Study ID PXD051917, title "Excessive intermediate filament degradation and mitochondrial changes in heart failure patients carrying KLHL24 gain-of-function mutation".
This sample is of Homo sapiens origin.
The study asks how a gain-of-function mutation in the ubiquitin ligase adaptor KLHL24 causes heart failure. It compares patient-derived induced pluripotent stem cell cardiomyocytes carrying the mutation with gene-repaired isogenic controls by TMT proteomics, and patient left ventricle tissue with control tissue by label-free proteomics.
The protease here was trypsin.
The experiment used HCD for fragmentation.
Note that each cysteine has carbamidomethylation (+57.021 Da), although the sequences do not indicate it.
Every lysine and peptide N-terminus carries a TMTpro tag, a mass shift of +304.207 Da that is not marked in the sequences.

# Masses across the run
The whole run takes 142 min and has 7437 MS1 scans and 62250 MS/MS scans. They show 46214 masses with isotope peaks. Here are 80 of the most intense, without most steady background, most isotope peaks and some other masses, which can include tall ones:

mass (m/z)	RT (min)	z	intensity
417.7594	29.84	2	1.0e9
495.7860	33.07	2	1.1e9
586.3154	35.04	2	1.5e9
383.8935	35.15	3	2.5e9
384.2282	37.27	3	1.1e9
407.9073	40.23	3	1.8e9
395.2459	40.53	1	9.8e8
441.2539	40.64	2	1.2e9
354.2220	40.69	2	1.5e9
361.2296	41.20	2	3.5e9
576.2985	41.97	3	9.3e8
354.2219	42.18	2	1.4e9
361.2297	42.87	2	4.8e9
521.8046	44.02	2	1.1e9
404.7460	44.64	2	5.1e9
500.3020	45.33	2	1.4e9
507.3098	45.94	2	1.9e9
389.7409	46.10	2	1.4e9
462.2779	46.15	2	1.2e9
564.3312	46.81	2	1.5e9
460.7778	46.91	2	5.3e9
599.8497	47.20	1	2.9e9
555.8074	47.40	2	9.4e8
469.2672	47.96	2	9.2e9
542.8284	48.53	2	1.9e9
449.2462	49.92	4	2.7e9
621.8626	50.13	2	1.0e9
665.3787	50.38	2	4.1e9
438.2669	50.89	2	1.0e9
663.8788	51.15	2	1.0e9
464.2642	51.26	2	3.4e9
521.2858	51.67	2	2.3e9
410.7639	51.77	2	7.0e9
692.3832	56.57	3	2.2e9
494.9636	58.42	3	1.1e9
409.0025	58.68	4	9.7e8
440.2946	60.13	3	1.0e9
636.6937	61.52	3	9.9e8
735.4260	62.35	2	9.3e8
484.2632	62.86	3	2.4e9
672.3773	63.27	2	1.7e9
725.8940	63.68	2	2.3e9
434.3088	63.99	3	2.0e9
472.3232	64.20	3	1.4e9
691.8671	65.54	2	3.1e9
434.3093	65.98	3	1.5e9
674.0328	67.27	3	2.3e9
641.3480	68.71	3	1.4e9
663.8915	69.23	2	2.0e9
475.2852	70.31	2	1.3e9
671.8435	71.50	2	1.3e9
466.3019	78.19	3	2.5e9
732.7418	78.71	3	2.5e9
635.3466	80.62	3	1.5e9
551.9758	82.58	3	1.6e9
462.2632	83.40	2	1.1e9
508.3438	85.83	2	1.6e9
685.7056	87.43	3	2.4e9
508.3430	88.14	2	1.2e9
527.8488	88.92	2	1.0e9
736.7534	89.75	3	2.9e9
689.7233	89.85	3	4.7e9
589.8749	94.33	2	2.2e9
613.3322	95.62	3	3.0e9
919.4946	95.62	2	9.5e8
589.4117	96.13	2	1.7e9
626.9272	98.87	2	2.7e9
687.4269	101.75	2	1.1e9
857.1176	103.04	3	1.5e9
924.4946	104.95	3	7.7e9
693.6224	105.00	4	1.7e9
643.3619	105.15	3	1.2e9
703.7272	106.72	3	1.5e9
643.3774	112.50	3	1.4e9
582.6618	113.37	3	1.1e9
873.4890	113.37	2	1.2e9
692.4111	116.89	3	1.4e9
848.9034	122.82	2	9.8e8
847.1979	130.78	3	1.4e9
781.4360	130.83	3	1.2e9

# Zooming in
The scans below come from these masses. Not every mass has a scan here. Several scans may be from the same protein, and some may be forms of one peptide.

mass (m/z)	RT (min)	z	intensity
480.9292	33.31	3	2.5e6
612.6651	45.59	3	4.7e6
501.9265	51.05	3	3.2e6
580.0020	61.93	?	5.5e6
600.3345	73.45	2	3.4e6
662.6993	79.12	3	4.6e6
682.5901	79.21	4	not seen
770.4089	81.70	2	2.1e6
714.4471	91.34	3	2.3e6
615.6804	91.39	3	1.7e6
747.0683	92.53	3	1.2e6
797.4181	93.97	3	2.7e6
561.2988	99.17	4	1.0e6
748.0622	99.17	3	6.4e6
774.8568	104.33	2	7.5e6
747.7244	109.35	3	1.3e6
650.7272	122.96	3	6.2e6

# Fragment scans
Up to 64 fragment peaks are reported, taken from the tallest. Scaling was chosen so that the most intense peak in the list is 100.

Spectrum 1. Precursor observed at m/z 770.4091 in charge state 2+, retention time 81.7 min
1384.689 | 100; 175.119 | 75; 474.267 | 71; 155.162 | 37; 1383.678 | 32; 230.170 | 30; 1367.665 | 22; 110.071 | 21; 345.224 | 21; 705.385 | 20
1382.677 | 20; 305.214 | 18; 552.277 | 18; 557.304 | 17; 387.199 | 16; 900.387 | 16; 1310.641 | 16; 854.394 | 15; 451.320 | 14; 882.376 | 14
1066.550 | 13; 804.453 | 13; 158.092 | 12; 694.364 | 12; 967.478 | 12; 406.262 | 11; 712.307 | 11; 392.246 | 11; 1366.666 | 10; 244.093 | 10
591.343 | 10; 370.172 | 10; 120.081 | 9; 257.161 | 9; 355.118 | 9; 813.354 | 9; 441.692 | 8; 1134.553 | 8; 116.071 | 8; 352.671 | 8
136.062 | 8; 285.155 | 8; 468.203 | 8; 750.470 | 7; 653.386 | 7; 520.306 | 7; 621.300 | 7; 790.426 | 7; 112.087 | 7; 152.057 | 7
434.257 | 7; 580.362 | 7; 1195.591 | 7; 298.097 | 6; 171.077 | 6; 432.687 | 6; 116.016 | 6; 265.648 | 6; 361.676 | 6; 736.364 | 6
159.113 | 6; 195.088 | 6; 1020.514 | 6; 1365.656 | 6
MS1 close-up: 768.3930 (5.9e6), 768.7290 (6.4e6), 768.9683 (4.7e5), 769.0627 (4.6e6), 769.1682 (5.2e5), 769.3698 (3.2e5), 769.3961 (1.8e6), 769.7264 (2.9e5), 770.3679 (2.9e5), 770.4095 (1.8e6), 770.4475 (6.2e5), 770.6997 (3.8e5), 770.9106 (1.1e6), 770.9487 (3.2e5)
Fragment matches:
112.087,Imm-R-NH3
120.081,Imm-F
158.092,y1-NH3
175.119,y1
257.161,y2-NH3
285.155,internal ANV
305.214,tag ion
345.224,y3
406.262,b1
474.267,y4
520.306,b2
591.343,b3
705.385,b4
736.364,y6
804.453,b5
1020.514,y9
1066.550,b7
1134.553,y10
1195.591,b8
Hits:
#1 TNANVFDEAVR (0.99)
Source protein: F-box DNA helicase 1 (FBH1, Q8NFZ0)
Probably co-isolated: SCCTSVNEVICHGIPDR/3 at m/z 770.03, with y3 387.199, b2 552.277, y5 557.304, y6 694.364, b3 712.307, b4 813.354, y7 854.394, b5 900.387, y8 967.478

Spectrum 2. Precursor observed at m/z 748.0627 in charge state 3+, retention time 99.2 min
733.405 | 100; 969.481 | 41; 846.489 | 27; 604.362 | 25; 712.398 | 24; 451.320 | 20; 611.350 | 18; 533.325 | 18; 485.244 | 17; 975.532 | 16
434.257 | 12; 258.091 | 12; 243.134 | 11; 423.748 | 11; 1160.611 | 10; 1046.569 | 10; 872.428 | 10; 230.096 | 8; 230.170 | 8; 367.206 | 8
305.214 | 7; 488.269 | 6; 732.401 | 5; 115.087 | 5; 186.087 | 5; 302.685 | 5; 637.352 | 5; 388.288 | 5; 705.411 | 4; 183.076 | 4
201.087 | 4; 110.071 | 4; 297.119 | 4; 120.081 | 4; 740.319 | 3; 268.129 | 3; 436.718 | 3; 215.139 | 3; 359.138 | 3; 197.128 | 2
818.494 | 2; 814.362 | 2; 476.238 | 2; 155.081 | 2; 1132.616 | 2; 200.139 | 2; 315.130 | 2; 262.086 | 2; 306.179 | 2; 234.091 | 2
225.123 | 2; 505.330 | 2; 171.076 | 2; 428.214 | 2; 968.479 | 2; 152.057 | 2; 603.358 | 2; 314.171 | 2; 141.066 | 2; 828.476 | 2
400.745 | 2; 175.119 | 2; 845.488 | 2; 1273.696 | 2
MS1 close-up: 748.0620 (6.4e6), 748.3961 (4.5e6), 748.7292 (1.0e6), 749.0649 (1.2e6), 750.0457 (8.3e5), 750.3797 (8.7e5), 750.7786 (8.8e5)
Fragment matches:
183.076,internal AE-H2O
186.087,internal AN
201.087,internal AE
215.139,internal EL-CO
225.123,internal EL-H2O
230.096,internal PC-CO
234.091,internal CT-CO
243.134,internal EL
258.091,internal PC
262.086,internal CT
297.119,internal EAN-H2O
305.214,tag ion
306.179,y2^2
314.171,internal AEL
315.130,internal EAN
359.138,internal PCT
428.214,internal LEAN
434.257,b1
436.718,y4^2
451.320,y1
476.238,y5-H2O^2
485.244,y5^2
505.330,a2
533.325,b2
604.362,b3
611.350,y2
705.411,a4
712.398,y3
733.405,b4
818.494,a5
828.476,b5-H2O
846.489,b5
872.428,y4
969.481,y5
975.532,b6
1046.569,b7
1132.616,a8
1160.611,b8
1273.696,b9
Hits:
#1 EVAELEANLPCTCK (0.99)
Source protein: NEDD8-conjugating enzyme UBE2F (UBE2F, Q969M7)

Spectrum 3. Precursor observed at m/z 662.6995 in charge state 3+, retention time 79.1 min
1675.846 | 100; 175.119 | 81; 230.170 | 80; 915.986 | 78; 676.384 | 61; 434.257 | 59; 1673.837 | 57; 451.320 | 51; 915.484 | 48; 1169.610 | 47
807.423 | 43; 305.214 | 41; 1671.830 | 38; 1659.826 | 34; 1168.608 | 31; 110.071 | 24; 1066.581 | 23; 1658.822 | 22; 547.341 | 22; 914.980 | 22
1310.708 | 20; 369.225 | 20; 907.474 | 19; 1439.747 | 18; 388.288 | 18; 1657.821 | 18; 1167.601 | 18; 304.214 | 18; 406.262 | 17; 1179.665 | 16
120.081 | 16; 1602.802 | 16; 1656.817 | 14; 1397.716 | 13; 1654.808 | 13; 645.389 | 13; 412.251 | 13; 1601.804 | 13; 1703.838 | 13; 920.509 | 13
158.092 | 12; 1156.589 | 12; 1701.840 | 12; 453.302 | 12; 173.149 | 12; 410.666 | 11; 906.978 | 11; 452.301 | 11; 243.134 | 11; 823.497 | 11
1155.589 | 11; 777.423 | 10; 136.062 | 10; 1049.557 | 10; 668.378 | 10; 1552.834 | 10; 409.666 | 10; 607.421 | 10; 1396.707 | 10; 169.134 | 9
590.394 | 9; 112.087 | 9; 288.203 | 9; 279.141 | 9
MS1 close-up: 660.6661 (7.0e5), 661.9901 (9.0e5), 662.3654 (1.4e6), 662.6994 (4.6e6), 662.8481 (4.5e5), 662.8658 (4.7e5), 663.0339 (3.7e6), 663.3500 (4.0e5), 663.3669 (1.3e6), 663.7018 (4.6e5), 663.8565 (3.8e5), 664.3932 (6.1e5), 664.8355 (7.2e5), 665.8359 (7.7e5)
Fragment matches:
112.087,Imm-R-NH3
158.092,y1-NH3
175.119,y1
304.214,y2^2
305.214,tag ion
406.262,a1
412.251,y4^2
434.257,b1
547.341,b2
590.394,y2-NH3
607.421,y2
676.384,b3
807.423,b4
823.497,y4
920.509,b5
1049.557,y6-NH3
1066.581,y6
1179.665,y7
1310.708,y8
1439.747,y9
1552.834,y10
Hits:
#1 EIEMINESEKR (0.99)
Source protein: Phosphatidylinositol 3-kinase catalytic subunit type 3 (PIK3C3, Q8NEB9)

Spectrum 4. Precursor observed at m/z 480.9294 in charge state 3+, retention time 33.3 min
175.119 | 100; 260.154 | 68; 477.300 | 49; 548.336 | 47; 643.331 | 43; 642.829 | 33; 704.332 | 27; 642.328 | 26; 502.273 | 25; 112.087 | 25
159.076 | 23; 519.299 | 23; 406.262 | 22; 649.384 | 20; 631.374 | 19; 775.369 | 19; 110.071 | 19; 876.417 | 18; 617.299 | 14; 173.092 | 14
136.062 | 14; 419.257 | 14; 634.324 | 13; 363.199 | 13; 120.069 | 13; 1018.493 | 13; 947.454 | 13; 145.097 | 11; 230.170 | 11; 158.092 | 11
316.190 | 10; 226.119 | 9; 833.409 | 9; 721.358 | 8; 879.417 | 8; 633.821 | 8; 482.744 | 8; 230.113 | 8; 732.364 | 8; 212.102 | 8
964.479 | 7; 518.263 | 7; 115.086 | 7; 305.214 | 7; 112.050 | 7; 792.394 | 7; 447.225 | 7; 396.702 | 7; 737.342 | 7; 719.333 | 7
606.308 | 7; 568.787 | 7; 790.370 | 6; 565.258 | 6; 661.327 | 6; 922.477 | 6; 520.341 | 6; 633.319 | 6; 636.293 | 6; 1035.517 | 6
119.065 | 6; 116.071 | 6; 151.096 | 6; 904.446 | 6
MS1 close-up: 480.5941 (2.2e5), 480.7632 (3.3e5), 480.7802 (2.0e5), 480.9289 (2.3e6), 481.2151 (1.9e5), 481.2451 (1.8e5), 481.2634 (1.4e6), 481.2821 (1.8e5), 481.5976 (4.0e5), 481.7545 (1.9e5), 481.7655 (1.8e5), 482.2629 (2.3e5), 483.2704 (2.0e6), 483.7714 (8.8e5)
Fragment matches:
112.087,Imm-R-NH3
145.097,internal AT-CO
158.092,y1-NH3
159.076,internal AS
173.092,internal AT
175.119,y1
260.154,y4^2
305.214,tag ion
396.702,y7^2
406.262,b1
447.225,y8^2
477.300,b2
482.744,y9^2
502.273,y4-NH3
518.263,y10^2
519.299,y4
520.341,a3
548.336,b3
617.299,y5-NH3
631.374,b4-H2O
634.324,y5
649.384,b4
704.332,y6-NH3
721.358,y6
775.369,y7-NH3
792.394,y7
876.417,y8-NH3
922.477,b7
947.454,y9-NH3
964.479,y9
1018.493,y10-NH3
1035.517,y10
Hits:
#1 TAATASDSTRR (0.99)
Source protein: NEDD8-conjugating enzyme UBE2F (UBE2F, Q969M7)

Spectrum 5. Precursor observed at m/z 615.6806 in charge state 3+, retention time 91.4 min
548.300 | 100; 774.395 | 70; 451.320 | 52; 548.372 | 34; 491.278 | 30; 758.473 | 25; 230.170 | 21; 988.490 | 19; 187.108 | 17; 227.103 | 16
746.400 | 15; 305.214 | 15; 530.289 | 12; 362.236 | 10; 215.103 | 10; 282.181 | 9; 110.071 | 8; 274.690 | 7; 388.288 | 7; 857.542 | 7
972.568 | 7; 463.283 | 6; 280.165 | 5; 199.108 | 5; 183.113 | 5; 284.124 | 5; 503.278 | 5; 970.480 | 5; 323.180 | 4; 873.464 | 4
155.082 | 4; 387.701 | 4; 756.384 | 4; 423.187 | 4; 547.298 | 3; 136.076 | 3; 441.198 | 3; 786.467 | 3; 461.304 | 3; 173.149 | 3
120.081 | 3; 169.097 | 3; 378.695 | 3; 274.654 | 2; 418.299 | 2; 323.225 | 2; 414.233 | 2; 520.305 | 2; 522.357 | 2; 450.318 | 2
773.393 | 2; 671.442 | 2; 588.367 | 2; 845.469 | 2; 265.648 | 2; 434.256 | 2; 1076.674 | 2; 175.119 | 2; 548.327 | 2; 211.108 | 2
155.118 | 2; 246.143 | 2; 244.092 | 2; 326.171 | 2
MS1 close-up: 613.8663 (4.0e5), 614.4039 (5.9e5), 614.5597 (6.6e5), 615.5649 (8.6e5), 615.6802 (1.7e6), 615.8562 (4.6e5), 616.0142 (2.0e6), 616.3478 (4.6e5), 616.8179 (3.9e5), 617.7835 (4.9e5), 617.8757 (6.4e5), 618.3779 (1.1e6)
Fragment matches: none made
Hits: unassigned

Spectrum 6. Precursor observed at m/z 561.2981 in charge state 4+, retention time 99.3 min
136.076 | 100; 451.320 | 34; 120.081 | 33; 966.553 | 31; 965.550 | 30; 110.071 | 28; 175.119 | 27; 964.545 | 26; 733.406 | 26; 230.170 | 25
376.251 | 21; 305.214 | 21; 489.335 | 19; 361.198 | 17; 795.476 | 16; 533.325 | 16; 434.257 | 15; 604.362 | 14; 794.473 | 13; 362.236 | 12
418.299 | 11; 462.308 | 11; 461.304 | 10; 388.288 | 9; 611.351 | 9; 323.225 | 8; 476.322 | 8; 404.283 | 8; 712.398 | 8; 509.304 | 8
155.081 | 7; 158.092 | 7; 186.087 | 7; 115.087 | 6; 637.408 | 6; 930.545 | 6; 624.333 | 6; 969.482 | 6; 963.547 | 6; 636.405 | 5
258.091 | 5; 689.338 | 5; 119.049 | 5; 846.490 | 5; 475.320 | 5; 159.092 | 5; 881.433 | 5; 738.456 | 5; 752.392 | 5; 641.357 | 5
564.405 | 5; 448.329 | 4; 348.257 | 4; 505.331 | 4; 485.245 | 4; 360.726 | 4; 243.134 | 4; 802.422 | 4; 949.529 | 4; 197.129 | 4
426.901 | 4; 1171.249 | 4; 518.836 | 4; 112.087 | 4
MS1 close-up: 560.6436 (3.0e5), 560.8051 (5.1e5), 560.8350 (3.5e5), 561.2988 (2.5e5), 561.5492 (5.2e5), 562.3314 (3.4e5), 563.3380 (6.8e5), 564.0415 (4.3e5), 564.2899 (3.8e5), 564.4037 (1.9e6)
Same neutral mass as scan 2, in a different charge state and at about the same time. Recurring here: scan 2's b3, b4, b5, y1, y2, y3, y5 and y5^2.
Fragment matches:
305.214,tag ion
434.257,b1
451.320,y1
485.245,y5^2
505.331,a2
533.325,b2
604.362,b3
611.351,y2
712.398,y3
733.406,b4
846.490,b5
969.482,y5
Hits:
#1 EVAELEANLPCTCK (0.99)
Source protein: NEDD8-conjugating enzyme UBE2F (UBE2F, Q969M7)

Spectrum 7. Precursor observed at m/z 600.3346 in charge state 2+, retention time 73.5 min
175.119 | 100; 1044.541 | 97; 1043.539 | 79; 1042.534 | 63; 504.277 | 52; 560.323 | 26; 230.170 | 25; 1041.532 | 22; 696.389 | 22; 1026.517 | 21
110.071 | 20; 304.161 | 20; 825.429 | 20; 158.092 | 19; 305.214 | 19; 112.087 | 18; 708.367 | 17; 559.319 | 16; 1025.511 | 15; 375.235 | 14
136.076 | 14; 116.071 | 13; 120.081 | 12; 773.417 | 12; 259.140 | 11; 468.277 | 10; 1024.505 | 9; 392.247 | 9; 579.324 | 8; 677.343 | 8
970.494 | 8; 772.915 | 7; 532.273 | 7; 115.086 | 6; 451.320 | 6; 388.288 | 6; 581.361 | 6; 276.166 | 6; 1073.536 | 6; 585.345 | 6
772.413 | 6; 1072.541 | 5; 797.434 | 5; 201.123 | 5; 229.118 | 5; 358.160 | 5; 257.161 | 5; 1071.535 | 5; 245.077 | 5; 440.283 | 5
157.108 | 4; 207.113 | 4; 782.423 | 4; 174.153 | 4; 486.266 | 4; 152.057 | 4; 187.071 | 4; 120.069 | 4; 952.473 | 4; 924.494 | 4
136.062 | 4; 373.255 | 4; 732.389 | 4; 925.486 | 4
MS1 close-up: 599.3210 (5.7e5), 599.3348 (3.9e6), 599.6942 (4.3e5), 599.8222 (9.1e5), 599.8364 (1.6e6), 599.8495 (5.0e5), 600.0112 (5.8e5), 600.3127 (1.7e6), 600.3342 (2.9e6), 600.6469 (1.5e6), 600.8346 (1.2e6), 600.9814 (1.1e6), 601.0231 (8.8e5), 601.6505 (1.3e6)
Fragment matches:
112.087,Imm-R-NH3
136.076,Imm-Y
157.108,y1-H2O
158.092,y1-NH3
175.119,y1
259.140,y2-NH3
276.166,y2
305.214,tag ion
358.160,internal IDE
375.235,y3
440.283,a1
468.277,b1
486.266,y4-H2O
504.277,y4
581.361,b2
696.389,b3
732.389,y6
797.434,a4
825.429,b4
924.494,b5
Hits:
#1 YIDEVTR (0.99)
Source protein: Voltage-dependent calcium channel subunit alpha-2/delta-2 (CACNA2D2, Q9NY47)

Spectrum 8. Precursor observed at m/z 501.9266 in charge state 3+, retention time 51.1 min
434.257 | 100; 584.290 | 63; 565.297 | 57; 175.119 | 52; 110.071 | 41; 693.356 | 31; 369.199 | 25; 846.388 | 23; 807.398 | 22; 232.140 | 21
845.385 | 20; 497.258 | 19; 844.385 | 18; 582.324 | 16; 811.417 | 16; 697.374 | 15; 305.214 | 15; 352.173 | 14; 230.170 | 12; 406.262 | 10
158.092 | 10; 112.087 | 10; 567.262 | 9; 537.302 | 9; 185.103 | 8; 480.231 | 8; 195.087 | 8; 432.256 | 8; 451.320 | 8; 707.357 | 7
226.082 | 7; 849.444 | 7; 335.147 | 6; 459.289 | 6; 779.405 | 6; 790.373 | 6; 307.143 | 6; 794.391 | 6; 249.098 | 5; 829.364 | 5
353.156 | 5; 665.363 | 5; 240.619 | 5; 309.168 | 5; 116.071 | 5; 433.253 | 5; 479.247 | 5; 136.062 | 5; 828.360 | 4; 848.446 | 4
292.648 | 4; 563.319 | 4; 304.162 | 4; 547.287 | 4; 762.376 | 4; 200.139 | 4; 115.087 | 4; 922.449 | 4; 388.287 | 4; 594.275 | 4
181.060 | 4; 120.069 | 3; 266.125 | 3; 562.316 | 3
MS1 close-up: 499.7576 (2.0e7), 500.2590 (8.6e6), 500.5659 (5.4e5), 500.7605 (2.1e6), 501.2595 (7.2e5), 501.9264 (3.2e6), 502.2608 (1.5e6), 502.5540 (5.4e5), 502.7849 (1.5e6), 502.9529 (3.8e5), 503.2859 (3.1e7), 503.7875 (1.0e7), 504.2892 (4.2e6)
Fragment matches:
110.071,Imm-H
112.087,Imm-R-NH3
158.092,y1-NH3
175.119,y1
185.103,y3^2
195.087,internal HG
232.140,y2
240.619,y4-NH3^2
266.125,internal QH
292.648,y5^2
305.214,tag ion
335.147,internal SQH-H2O
352.173,y3-NH3
353.156,internal SQH
369.199,y3
406.262,a1
434.257,b1
479.247,y4-H2O
480.231,y4-NH3
497.258,y4
537.302,a2
547.287,b2-H2O
565.297,b2
567.262,y5-NH3
584.290,y5
665.363,a3
693.356,b3
697.374,y6
779.405,a4
790.373,b4-NH3
794.391,y7-NH3
807.398,b4
811.417,y7
922.449,y8-NH3
Hits:
#1 EMQNLSQHGR (0.99)
Source protein: Secretory carrier-associated membrane protein 1 (SCAMP1, O15126)

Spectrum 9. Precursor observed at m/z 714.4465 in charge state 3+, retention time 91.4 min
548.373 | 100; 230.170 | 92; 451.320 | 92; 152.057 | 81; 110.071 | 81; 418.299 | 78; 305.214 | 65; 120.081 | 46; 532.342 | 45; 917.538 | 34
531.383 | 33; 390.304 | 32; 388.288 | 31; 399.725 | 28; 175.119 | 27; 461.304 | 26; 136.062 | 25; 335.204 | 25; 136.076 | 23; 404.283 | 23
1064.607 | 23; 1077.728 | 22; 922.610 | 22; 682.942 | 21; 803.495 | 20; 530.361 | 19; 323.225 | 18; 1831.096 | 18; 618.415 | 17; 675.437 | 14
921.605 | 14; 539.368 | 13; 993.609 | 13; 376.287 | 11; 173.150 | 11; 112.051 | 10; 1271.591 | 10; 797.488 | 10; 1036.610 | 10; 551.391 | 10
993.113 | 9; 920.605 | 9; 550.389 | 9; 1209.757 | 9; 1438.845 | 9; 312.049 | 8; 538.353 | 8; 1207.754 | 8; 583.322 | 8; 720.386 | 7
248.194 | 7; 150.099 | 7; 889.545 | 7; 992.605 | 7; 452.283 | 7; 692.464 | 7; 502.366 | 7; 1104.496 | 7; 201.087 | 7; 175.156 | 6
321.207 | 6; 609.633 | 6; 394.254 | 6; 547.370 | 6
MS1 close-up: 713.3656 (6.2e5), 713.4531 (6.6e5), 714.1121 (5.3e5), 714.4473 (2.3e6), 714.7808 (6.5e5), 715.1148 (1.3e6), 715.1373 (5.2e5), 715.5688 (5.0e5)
Fragment matches:
120.081,Imm-F
305.214,tag ion
390.304,a1
418.299,b1
451.320,y1
530.361,y2-H2O
531.383,b2
539.368,y4^2
548.373,y2
618.415,b3
675.437,b4
797.488,b9^2
803.495,b5
889.545,a6
917.538,b6
1036.610,a7
1064.607,b7
1077.728,y4
Hits:
#1 IISGQNFPKPK (0.99)
Source protein: Inactive phospholipase C-like protein 2 (PLCL2, Q9UPR0) (or a close relative)

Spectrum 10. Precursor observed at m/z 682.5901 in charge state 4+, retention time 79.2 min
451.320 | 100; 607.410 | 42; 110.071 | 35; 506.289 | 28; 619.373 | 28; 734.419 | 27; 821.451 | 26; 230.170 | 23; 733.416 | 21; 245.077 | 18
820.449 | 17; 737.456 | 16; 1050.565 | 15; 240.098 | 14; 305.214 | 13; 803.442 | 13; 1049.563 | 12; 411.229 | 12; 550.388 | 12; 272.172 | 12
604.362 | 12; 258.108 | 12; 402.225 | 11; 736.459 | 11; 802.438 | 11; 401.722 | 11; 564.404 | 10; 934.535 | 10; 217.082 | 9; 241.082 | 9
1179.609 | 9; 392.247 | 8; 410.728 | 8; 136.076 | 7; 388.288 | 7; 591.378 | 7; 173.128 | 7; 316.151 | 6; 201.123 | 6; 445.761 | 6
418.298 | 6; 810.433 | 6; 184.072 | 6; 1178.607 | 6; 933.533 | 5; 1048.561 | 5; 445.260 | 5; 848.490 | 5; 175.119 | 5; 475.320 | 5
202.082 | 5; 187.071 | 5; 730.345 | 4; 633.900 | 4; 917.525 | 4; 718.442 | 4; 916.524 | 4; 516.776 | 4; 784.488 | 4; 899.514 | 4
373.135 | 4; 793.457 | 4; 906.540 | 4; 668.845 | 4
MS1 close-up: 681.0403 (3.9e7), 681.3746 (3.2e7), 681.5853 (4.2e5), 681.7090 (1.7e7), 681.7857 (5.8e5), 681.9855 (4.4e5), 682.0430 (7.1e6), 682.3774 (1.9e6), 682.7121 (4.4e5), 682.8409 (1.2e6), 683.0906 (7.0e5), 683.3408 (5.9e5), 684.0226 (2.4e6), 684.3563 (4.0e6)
Fragment matches:
110.071,Imm-H
136.076,Imm-Y
305.214,tag ion
418.298,b1
451.320,y1
475.320,b2
564.404,y2
604.362,b3
730.345,b10^2
784.488,y4
899.514,y5
Hits:
#1 LGECTEEAHQMTHDGYLK (0.90)
Source protein: F-box DNA helicase 1 (FBH1, Q8NFZ0)
Probably co-isolated: SNLNSLDEQEGVK/3 at m/z 681.04, with b2 506.289, y2 550.388, y3 607.410, b3 619.373, b4 733.416, b5 820.449, b6 933.533, b7 1048.561

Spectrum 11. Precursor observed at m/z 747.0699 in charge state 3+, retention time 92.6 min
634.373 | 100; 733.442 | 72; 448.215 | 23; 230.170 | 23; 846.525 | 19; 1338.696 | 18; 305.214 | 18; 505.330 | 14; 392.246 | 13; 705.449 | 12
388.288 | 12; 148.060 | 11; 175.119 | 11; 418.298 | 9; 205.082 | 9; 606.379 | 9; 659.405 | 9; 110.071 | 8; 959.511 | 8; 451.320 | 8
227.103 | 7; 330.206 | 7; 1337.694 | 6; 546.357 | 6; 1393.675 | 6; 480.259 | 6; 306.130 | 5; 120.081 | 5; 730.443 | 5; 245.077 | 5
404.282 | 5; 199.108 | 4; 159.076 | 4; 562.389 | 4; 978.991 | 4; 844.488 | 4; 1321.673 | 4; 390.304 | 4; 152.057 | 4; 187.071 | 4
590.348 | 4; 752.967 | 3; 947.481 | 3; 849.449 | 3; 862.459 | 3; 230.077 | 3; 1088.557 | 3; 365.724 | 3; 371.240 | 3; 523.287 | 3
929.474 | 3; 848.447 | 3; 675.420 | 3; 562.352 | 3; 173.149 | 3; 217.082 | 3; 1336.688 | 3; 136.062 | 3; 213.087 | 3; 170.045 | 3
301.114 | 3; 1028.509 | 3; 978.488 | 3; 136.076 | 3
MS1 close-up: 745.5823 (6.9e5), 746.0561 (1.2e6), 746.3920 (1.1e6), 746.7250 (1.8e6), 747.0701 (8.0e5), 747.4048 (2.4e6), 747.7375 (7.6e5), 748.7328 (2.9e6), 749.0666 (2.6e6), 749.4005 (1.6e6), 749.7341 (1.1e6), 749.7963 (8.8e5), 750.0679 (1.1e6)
Fragment matches:
148.060,y1
159.076,internal TG
187.071,y2-H2O
199.108,internal PE-CO
205.082,y2
217.082,internal DE-CO
227.103,internal PE
230.077,internal ND
245.077,internal DE
301.114,internal AND
305.214,tag ion
306.130,y3
392.246,b1
505.330,b2
562.352,internal EK
606.379,a3
634.373,b3
659.405,internal PEK
705.449,a4
730.443,internal PEKA
733.442,b4
752.967,b8^2
844.488,internal PEKAN
846.525,b5
959.511,internal PEKAND
1393.675,y10
Hits:
#1 SLEVIPEKANDETGE (0.99)
Source protein: Inactive phospholipase C-like protein 2 (PLCL2, Q9UPR0)

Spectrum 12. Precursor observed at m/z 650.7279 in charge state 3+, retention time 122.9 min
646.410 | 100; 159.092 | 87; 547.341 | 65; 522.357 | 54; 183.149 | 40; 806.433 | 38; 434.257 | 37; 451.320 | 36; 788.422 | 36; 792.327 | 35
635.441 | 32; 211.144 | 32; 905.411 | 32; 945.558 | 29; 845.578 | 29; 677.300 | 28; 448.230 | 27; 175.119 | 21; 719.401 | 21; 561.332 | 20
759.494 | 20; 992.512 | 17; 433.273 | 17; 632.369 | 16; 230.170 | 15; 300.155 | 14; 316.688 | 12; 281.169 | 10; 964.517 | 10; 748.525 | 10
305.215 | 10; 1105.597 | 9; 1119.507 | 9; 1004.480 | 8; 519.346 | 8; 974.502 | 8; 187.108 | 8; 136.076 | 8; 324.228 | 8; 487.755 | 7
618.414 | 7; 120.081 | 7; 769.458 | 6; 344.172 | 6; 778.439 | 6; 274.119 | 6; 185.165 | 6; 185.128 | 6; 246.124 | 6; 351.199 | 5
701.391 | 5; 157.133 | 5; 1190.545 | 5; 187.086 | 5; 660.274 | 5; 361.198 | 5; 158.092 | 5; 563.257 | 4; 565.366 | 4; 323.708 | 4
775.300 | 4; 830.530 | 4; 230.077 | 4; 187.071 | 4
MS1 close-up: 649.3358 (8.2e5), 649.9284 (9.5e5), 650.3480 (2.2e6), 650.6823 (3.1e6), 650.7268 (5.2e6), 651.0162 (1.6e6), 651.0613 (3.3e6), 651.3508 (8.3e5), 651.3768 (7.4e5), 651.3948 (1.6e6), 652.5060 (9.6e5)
Fragment matches:
159.092,Imm-W
305.215,tag ion
324.228,internal LPL
433.273,b1
451.320,y1
522.357,y2
561.332,b2
618.414,y3-NH3
632.369,b3
635.441,y3
701.391,b4-H2O
719.401,b4
748.525,y4
778.439,a5
788.422,b5-H2O
806.433,b5
845.578,y5
964.517,a6
974.502,b6-H2O
992.512,b6
1105.597,b7
Hits:
#1 QQASSWLPLLAK (0.99)
Source protein: Secreted frizzled-related protein 5 (SFRP5, Q5T4F7)

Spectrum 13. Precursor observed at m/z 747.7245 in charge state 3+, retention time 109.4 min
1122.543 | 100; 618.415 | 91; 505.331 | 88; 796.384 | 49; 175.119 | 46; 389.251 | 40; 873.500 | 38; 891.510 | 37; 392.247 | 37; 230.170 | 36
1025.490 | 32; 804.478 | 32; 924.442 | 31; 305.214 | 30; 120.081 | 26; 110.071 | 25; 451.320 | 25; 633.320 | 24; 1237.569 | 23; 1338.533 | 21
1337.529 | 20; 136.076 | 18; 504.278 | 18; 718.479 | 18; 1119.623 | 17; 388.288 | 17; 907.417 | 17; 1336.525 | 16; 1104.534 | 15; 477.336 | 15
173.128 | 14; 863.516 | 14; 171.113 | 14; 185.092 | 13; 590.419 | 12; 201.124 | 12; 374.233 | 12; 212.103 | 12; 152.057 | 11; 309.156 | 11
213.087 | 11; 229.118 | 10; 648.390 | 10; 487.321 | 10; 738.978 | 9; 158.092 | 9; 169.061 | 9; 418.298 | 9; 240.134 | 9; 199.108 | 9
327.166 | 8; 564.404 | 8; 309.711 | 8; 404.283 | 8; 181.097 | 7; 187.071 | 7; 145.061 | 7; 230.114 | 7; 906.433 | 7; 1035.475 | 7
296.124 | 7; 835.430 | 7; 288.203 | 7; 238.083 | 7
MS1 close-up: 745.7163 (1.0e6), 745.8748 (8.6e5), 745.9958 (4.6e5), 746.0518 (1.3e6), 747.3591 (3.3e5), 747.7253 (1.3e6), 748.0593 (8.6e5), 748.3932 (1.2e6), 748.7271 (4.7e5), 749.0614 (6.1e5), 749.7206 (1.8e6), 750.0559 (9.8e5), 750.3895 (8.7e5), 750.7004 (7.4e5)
Fragment matches:
136.076,Imm-Y
145.061,internal GS
158.092,y1-NH3
169.061,internal EG-H2O
171.113,internal PT-CO
173.128,internal SI-CO
175.119,y1
181.097,internal PT-H2O
185.092,internal DP-CO
187.071,internal EG
199.108,internal PT
201.124,internal SI
212.103,internal TQ-H2O
213.087,internal DP
229.118,internal ID
230.114,internal TQ
288.203,y2
305.214,tag ion
309.156,internal PTQ-H2O
327.166,internal PTQ
389.251,y3
392.247,b1
477.336,a2
487.321,b2-H2O
504.278,y4
505.331,b2
590.419,a3
618.415,b3
633.320,y5
796.384,y6
804.478,b5
863.516,a6
873.500,b6-H2O
891.510,b6
906.433,y7-H2O
907.417,y7-NH3
924.442,y7
1025.490,y8
1104.534,y9-H2O
1119.623,b8
1122.543,y9
1237.569,y10
Hits:
#1 SLLEGSIDPTQYEDTLR (0.99)
Source protein: Paired amphipathic helix protein Sin3b (SIN3B, O75182)

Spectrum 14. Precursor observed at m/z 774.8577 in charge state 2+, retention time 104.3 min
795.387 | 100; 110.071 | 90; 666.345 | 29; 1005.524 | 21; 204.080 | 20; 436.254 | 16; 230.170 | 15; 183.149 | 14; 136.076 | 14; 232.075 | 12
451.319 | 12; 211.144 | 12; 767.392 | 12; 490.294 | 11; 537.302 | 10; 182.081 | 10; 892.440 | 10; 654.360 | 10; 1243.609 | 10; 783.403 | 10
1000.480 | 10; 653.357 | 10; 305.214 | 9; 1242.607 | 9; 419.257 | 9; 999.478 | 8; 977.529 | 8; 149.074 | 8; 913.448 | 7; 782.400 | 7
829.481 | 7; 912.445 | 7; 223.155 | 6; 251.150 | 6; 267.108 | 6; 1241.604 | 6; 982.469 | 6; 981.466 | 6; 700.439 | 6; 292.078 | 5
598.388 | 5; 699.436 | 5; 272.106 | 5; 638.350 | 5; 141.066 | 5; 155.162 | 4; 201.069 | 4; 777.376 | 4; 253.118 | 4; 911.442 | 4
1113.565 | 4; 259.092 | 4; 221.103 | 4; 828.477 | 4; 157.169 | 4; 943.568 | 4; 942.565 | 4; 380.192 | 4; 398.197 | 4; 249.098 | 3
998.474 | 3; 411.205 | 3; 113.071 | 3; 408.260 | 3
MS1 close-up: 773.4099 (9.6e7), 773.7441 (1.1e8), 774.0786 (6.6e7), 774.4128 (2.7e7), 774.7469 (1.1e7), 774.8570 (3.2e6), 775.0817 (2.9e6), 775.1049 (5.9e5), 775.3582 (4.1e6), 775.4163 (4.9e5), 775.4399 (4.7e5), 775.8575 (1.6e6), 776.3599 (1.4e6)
Fragment matches:
136.076,Imm-Y
182.081,y1
253.118,y2
305.214,tag ion
408.260,a1
436.254,b1
537.302,b2
638.350,a3
666.345,b3
767.392,a4
777.376,b4-H2O
795.387,b4
892.440,b5
977.529,a6
1005.524,b6
Hits:
#1 MTEEPLMCAY (0.99)
Source protein: Medium-chain specific acyl-CoA dehydrogenase, mitochondrial (ACADM, P11310)

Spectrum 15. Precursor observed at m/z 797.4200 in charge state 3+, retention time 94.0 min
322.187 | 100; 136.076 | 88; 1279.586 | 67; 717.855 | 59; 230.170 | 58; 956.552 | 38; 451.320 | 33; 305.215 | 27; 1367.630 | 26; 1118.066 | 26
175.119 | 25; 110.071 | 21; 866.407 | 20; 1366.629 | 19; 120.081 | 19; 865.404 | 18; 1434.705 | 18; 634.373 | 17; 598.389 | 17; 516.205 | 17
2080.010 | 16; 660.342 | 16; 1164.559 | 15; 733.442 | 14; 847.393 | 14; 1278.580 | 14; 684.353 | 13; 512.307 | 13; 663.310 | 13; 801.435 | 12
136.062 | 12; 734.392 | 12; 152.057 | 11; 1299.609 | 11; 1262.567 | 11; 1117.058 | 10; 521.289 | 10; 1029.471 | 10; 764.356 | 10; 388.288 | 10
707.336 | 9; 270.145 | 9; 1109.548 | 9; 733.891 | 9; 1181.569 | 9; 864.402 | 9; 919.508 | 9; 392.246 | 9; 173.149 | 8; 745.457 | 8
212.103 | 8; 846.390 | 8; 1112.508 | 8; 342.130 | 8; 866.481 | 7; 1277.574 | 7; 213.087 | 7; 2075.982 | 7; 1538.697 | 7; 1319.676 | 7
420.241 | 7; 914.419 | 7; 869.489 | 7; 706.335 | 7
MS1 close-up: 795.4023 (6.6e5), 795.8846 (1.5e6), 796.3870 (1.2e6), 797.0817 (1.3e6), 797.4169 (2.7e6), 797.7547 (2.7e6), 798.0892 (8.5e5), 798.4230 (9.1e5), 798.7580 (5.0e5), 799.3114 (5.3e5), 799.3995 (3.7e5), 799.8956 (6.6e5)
Fragment matches:
120.081,Imm-F
305.215,tag ion
392.246,b1
451.320,y1
516.205,internal DRED
521.289,b2
598.389,y2
634.373,b3
660.342,b9^2
717.855,b10^2
733.442,b4
745.457,y3
919.508,b6
956.552,y5
1319.676,b9
1434.705,b10
Hits:
#1 SELVADREDDPNFFK (0.99)
Source protein: Glutamate dehydrogenase 2, mitochondrial (GLUD2, P49448)

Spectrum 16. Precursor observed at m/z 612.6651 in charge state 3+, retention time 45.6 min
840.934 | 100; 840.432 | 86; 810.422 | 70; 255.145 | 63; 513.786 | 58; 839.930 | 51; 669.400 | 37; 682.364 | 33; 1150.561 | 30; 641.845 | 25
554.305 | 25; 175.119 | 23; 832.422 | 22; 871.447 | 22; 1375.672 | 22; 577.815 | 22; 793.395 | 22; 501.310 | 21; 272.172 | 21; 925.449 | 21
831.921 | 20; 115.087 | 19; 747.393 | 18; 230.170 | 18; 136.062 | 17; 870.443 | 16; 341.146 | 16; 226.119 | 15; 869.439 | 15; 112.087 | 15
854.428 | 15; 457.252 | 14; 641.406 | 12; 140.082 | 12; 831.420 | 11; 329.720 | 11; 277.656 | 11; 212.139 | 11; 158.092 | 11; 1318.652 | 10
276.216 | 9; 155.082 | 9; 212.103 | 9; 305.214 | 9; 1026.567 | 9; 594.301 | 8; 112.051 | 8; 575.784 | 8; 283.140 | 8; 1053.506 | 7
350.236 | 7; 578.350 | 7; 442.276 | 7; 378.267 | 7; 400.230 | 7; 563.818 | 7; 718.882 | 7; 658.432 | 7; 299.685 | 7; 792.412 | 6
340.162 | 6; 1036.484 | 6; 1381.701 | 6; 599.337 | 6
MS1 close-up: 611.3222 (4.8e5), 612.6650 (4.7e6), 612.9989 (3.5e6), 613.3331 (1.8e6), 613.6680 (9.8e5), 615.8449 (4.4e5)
Fragment matches:
112.087,Imm-R-NH3
155.082,internal GP
158.092,y1-NH3
175.119,y1
212.103,internal GPG
226.119,internal PQ
255.145,y2-NH3
272.172,y2
277.656,y6^2
283.140,internal AGPG
299.685,b3-NH3^2
305.214,tag ion
341.146,internal PQD
400.230,y4
457.252,y5
501.310,b2-NH3
513.786,b7^2
554.305,y6
575.784,y12^2
577.815,b8^2
594.301,y7-NH3
641.845,b10^2
669.400,b4-NH3
682.364,y8
718.882,b12^2
747.393,b13^2
793.395,y9-NH3
810.422,y9
925.449,y10
1026.567,b7
1036.484,y11-NH3
1053.506,y11
1150.561,y12
1318.652,y14
1375.672,y15
Hits:
#1 RGPAPQDQAGPGGAPR (0.99)
Source protein: Putative lipid scramblase CLPTM1 (CLPTM1, O96005)

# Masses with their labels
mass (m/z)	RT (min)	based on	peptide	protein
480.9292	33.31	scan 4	TAATASDSTRR	UBE2F
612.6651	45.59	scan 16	RGPAPQDQAGPGGAPR	CLPTM1
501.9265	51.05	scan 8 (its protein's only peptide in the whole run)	EMQNLSQHGR	SCAMP1 (rests on one peptide)
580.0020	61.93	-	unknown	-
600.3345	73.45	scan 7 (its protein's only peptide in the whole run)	YIDEVTR	CACNA2D2 (rests on one peptide)
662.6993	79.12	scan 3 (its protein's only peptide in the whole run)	EIEMINESEKR	PIK3C3 (rests on one peptide)
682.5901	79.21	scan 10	LGECTEEAHQMTHDGYLK	FBH1
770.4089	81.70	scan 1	TNANVFDEAVR	FBH1
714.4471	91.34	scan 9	IISGQNFPKPK	PLCL2 (or a close relative)
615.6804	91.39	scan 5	unknown	-
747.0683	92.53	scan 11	SLEVIPEKANDETGE	PLCL2
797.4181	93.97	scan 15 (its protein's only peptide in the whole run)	SELVADREDDPNFFK	GLUD2 (rests on one peptide)
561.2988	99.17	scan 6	EVAELEANLPCTCK	UBE2F
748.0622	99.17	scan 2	EVAELEANLPCTCK	UBE2F
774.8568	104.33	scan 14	MTEEPLMCAY	ACADM
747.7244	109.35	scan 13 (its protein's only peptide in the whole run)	SLLEGSIDPTQYEDTLR	SIN3B (rests on one peptide)
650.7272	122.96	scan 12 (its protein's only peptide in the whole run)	QQASSWLPLLAK	SFRP5 (rests on one peptide)

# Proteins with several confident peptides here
- Scans 1 and 10: 2 peptides of F-box DNA helicase 1 (FBH1, Q8NFZ0). These scans cover residues 612-629 and 750-760 of its 1043 residues.
- Scans 2, 4 and 6: 2 peptides of NEDD8-conjugating enzyme UBE2F (UBE2F, Q969M7). These scans cover residues 19-29 and 40-53 of its 185 residues.
- Scans 9 and 11: 2 peptides of Inactive phospholipase C-like protein 2 (PLCL2, Q9UPR0). These scans cover residues 760-770 and 1113-1127 of its 1127 residues. 1 of the peptides could also come from a close relative.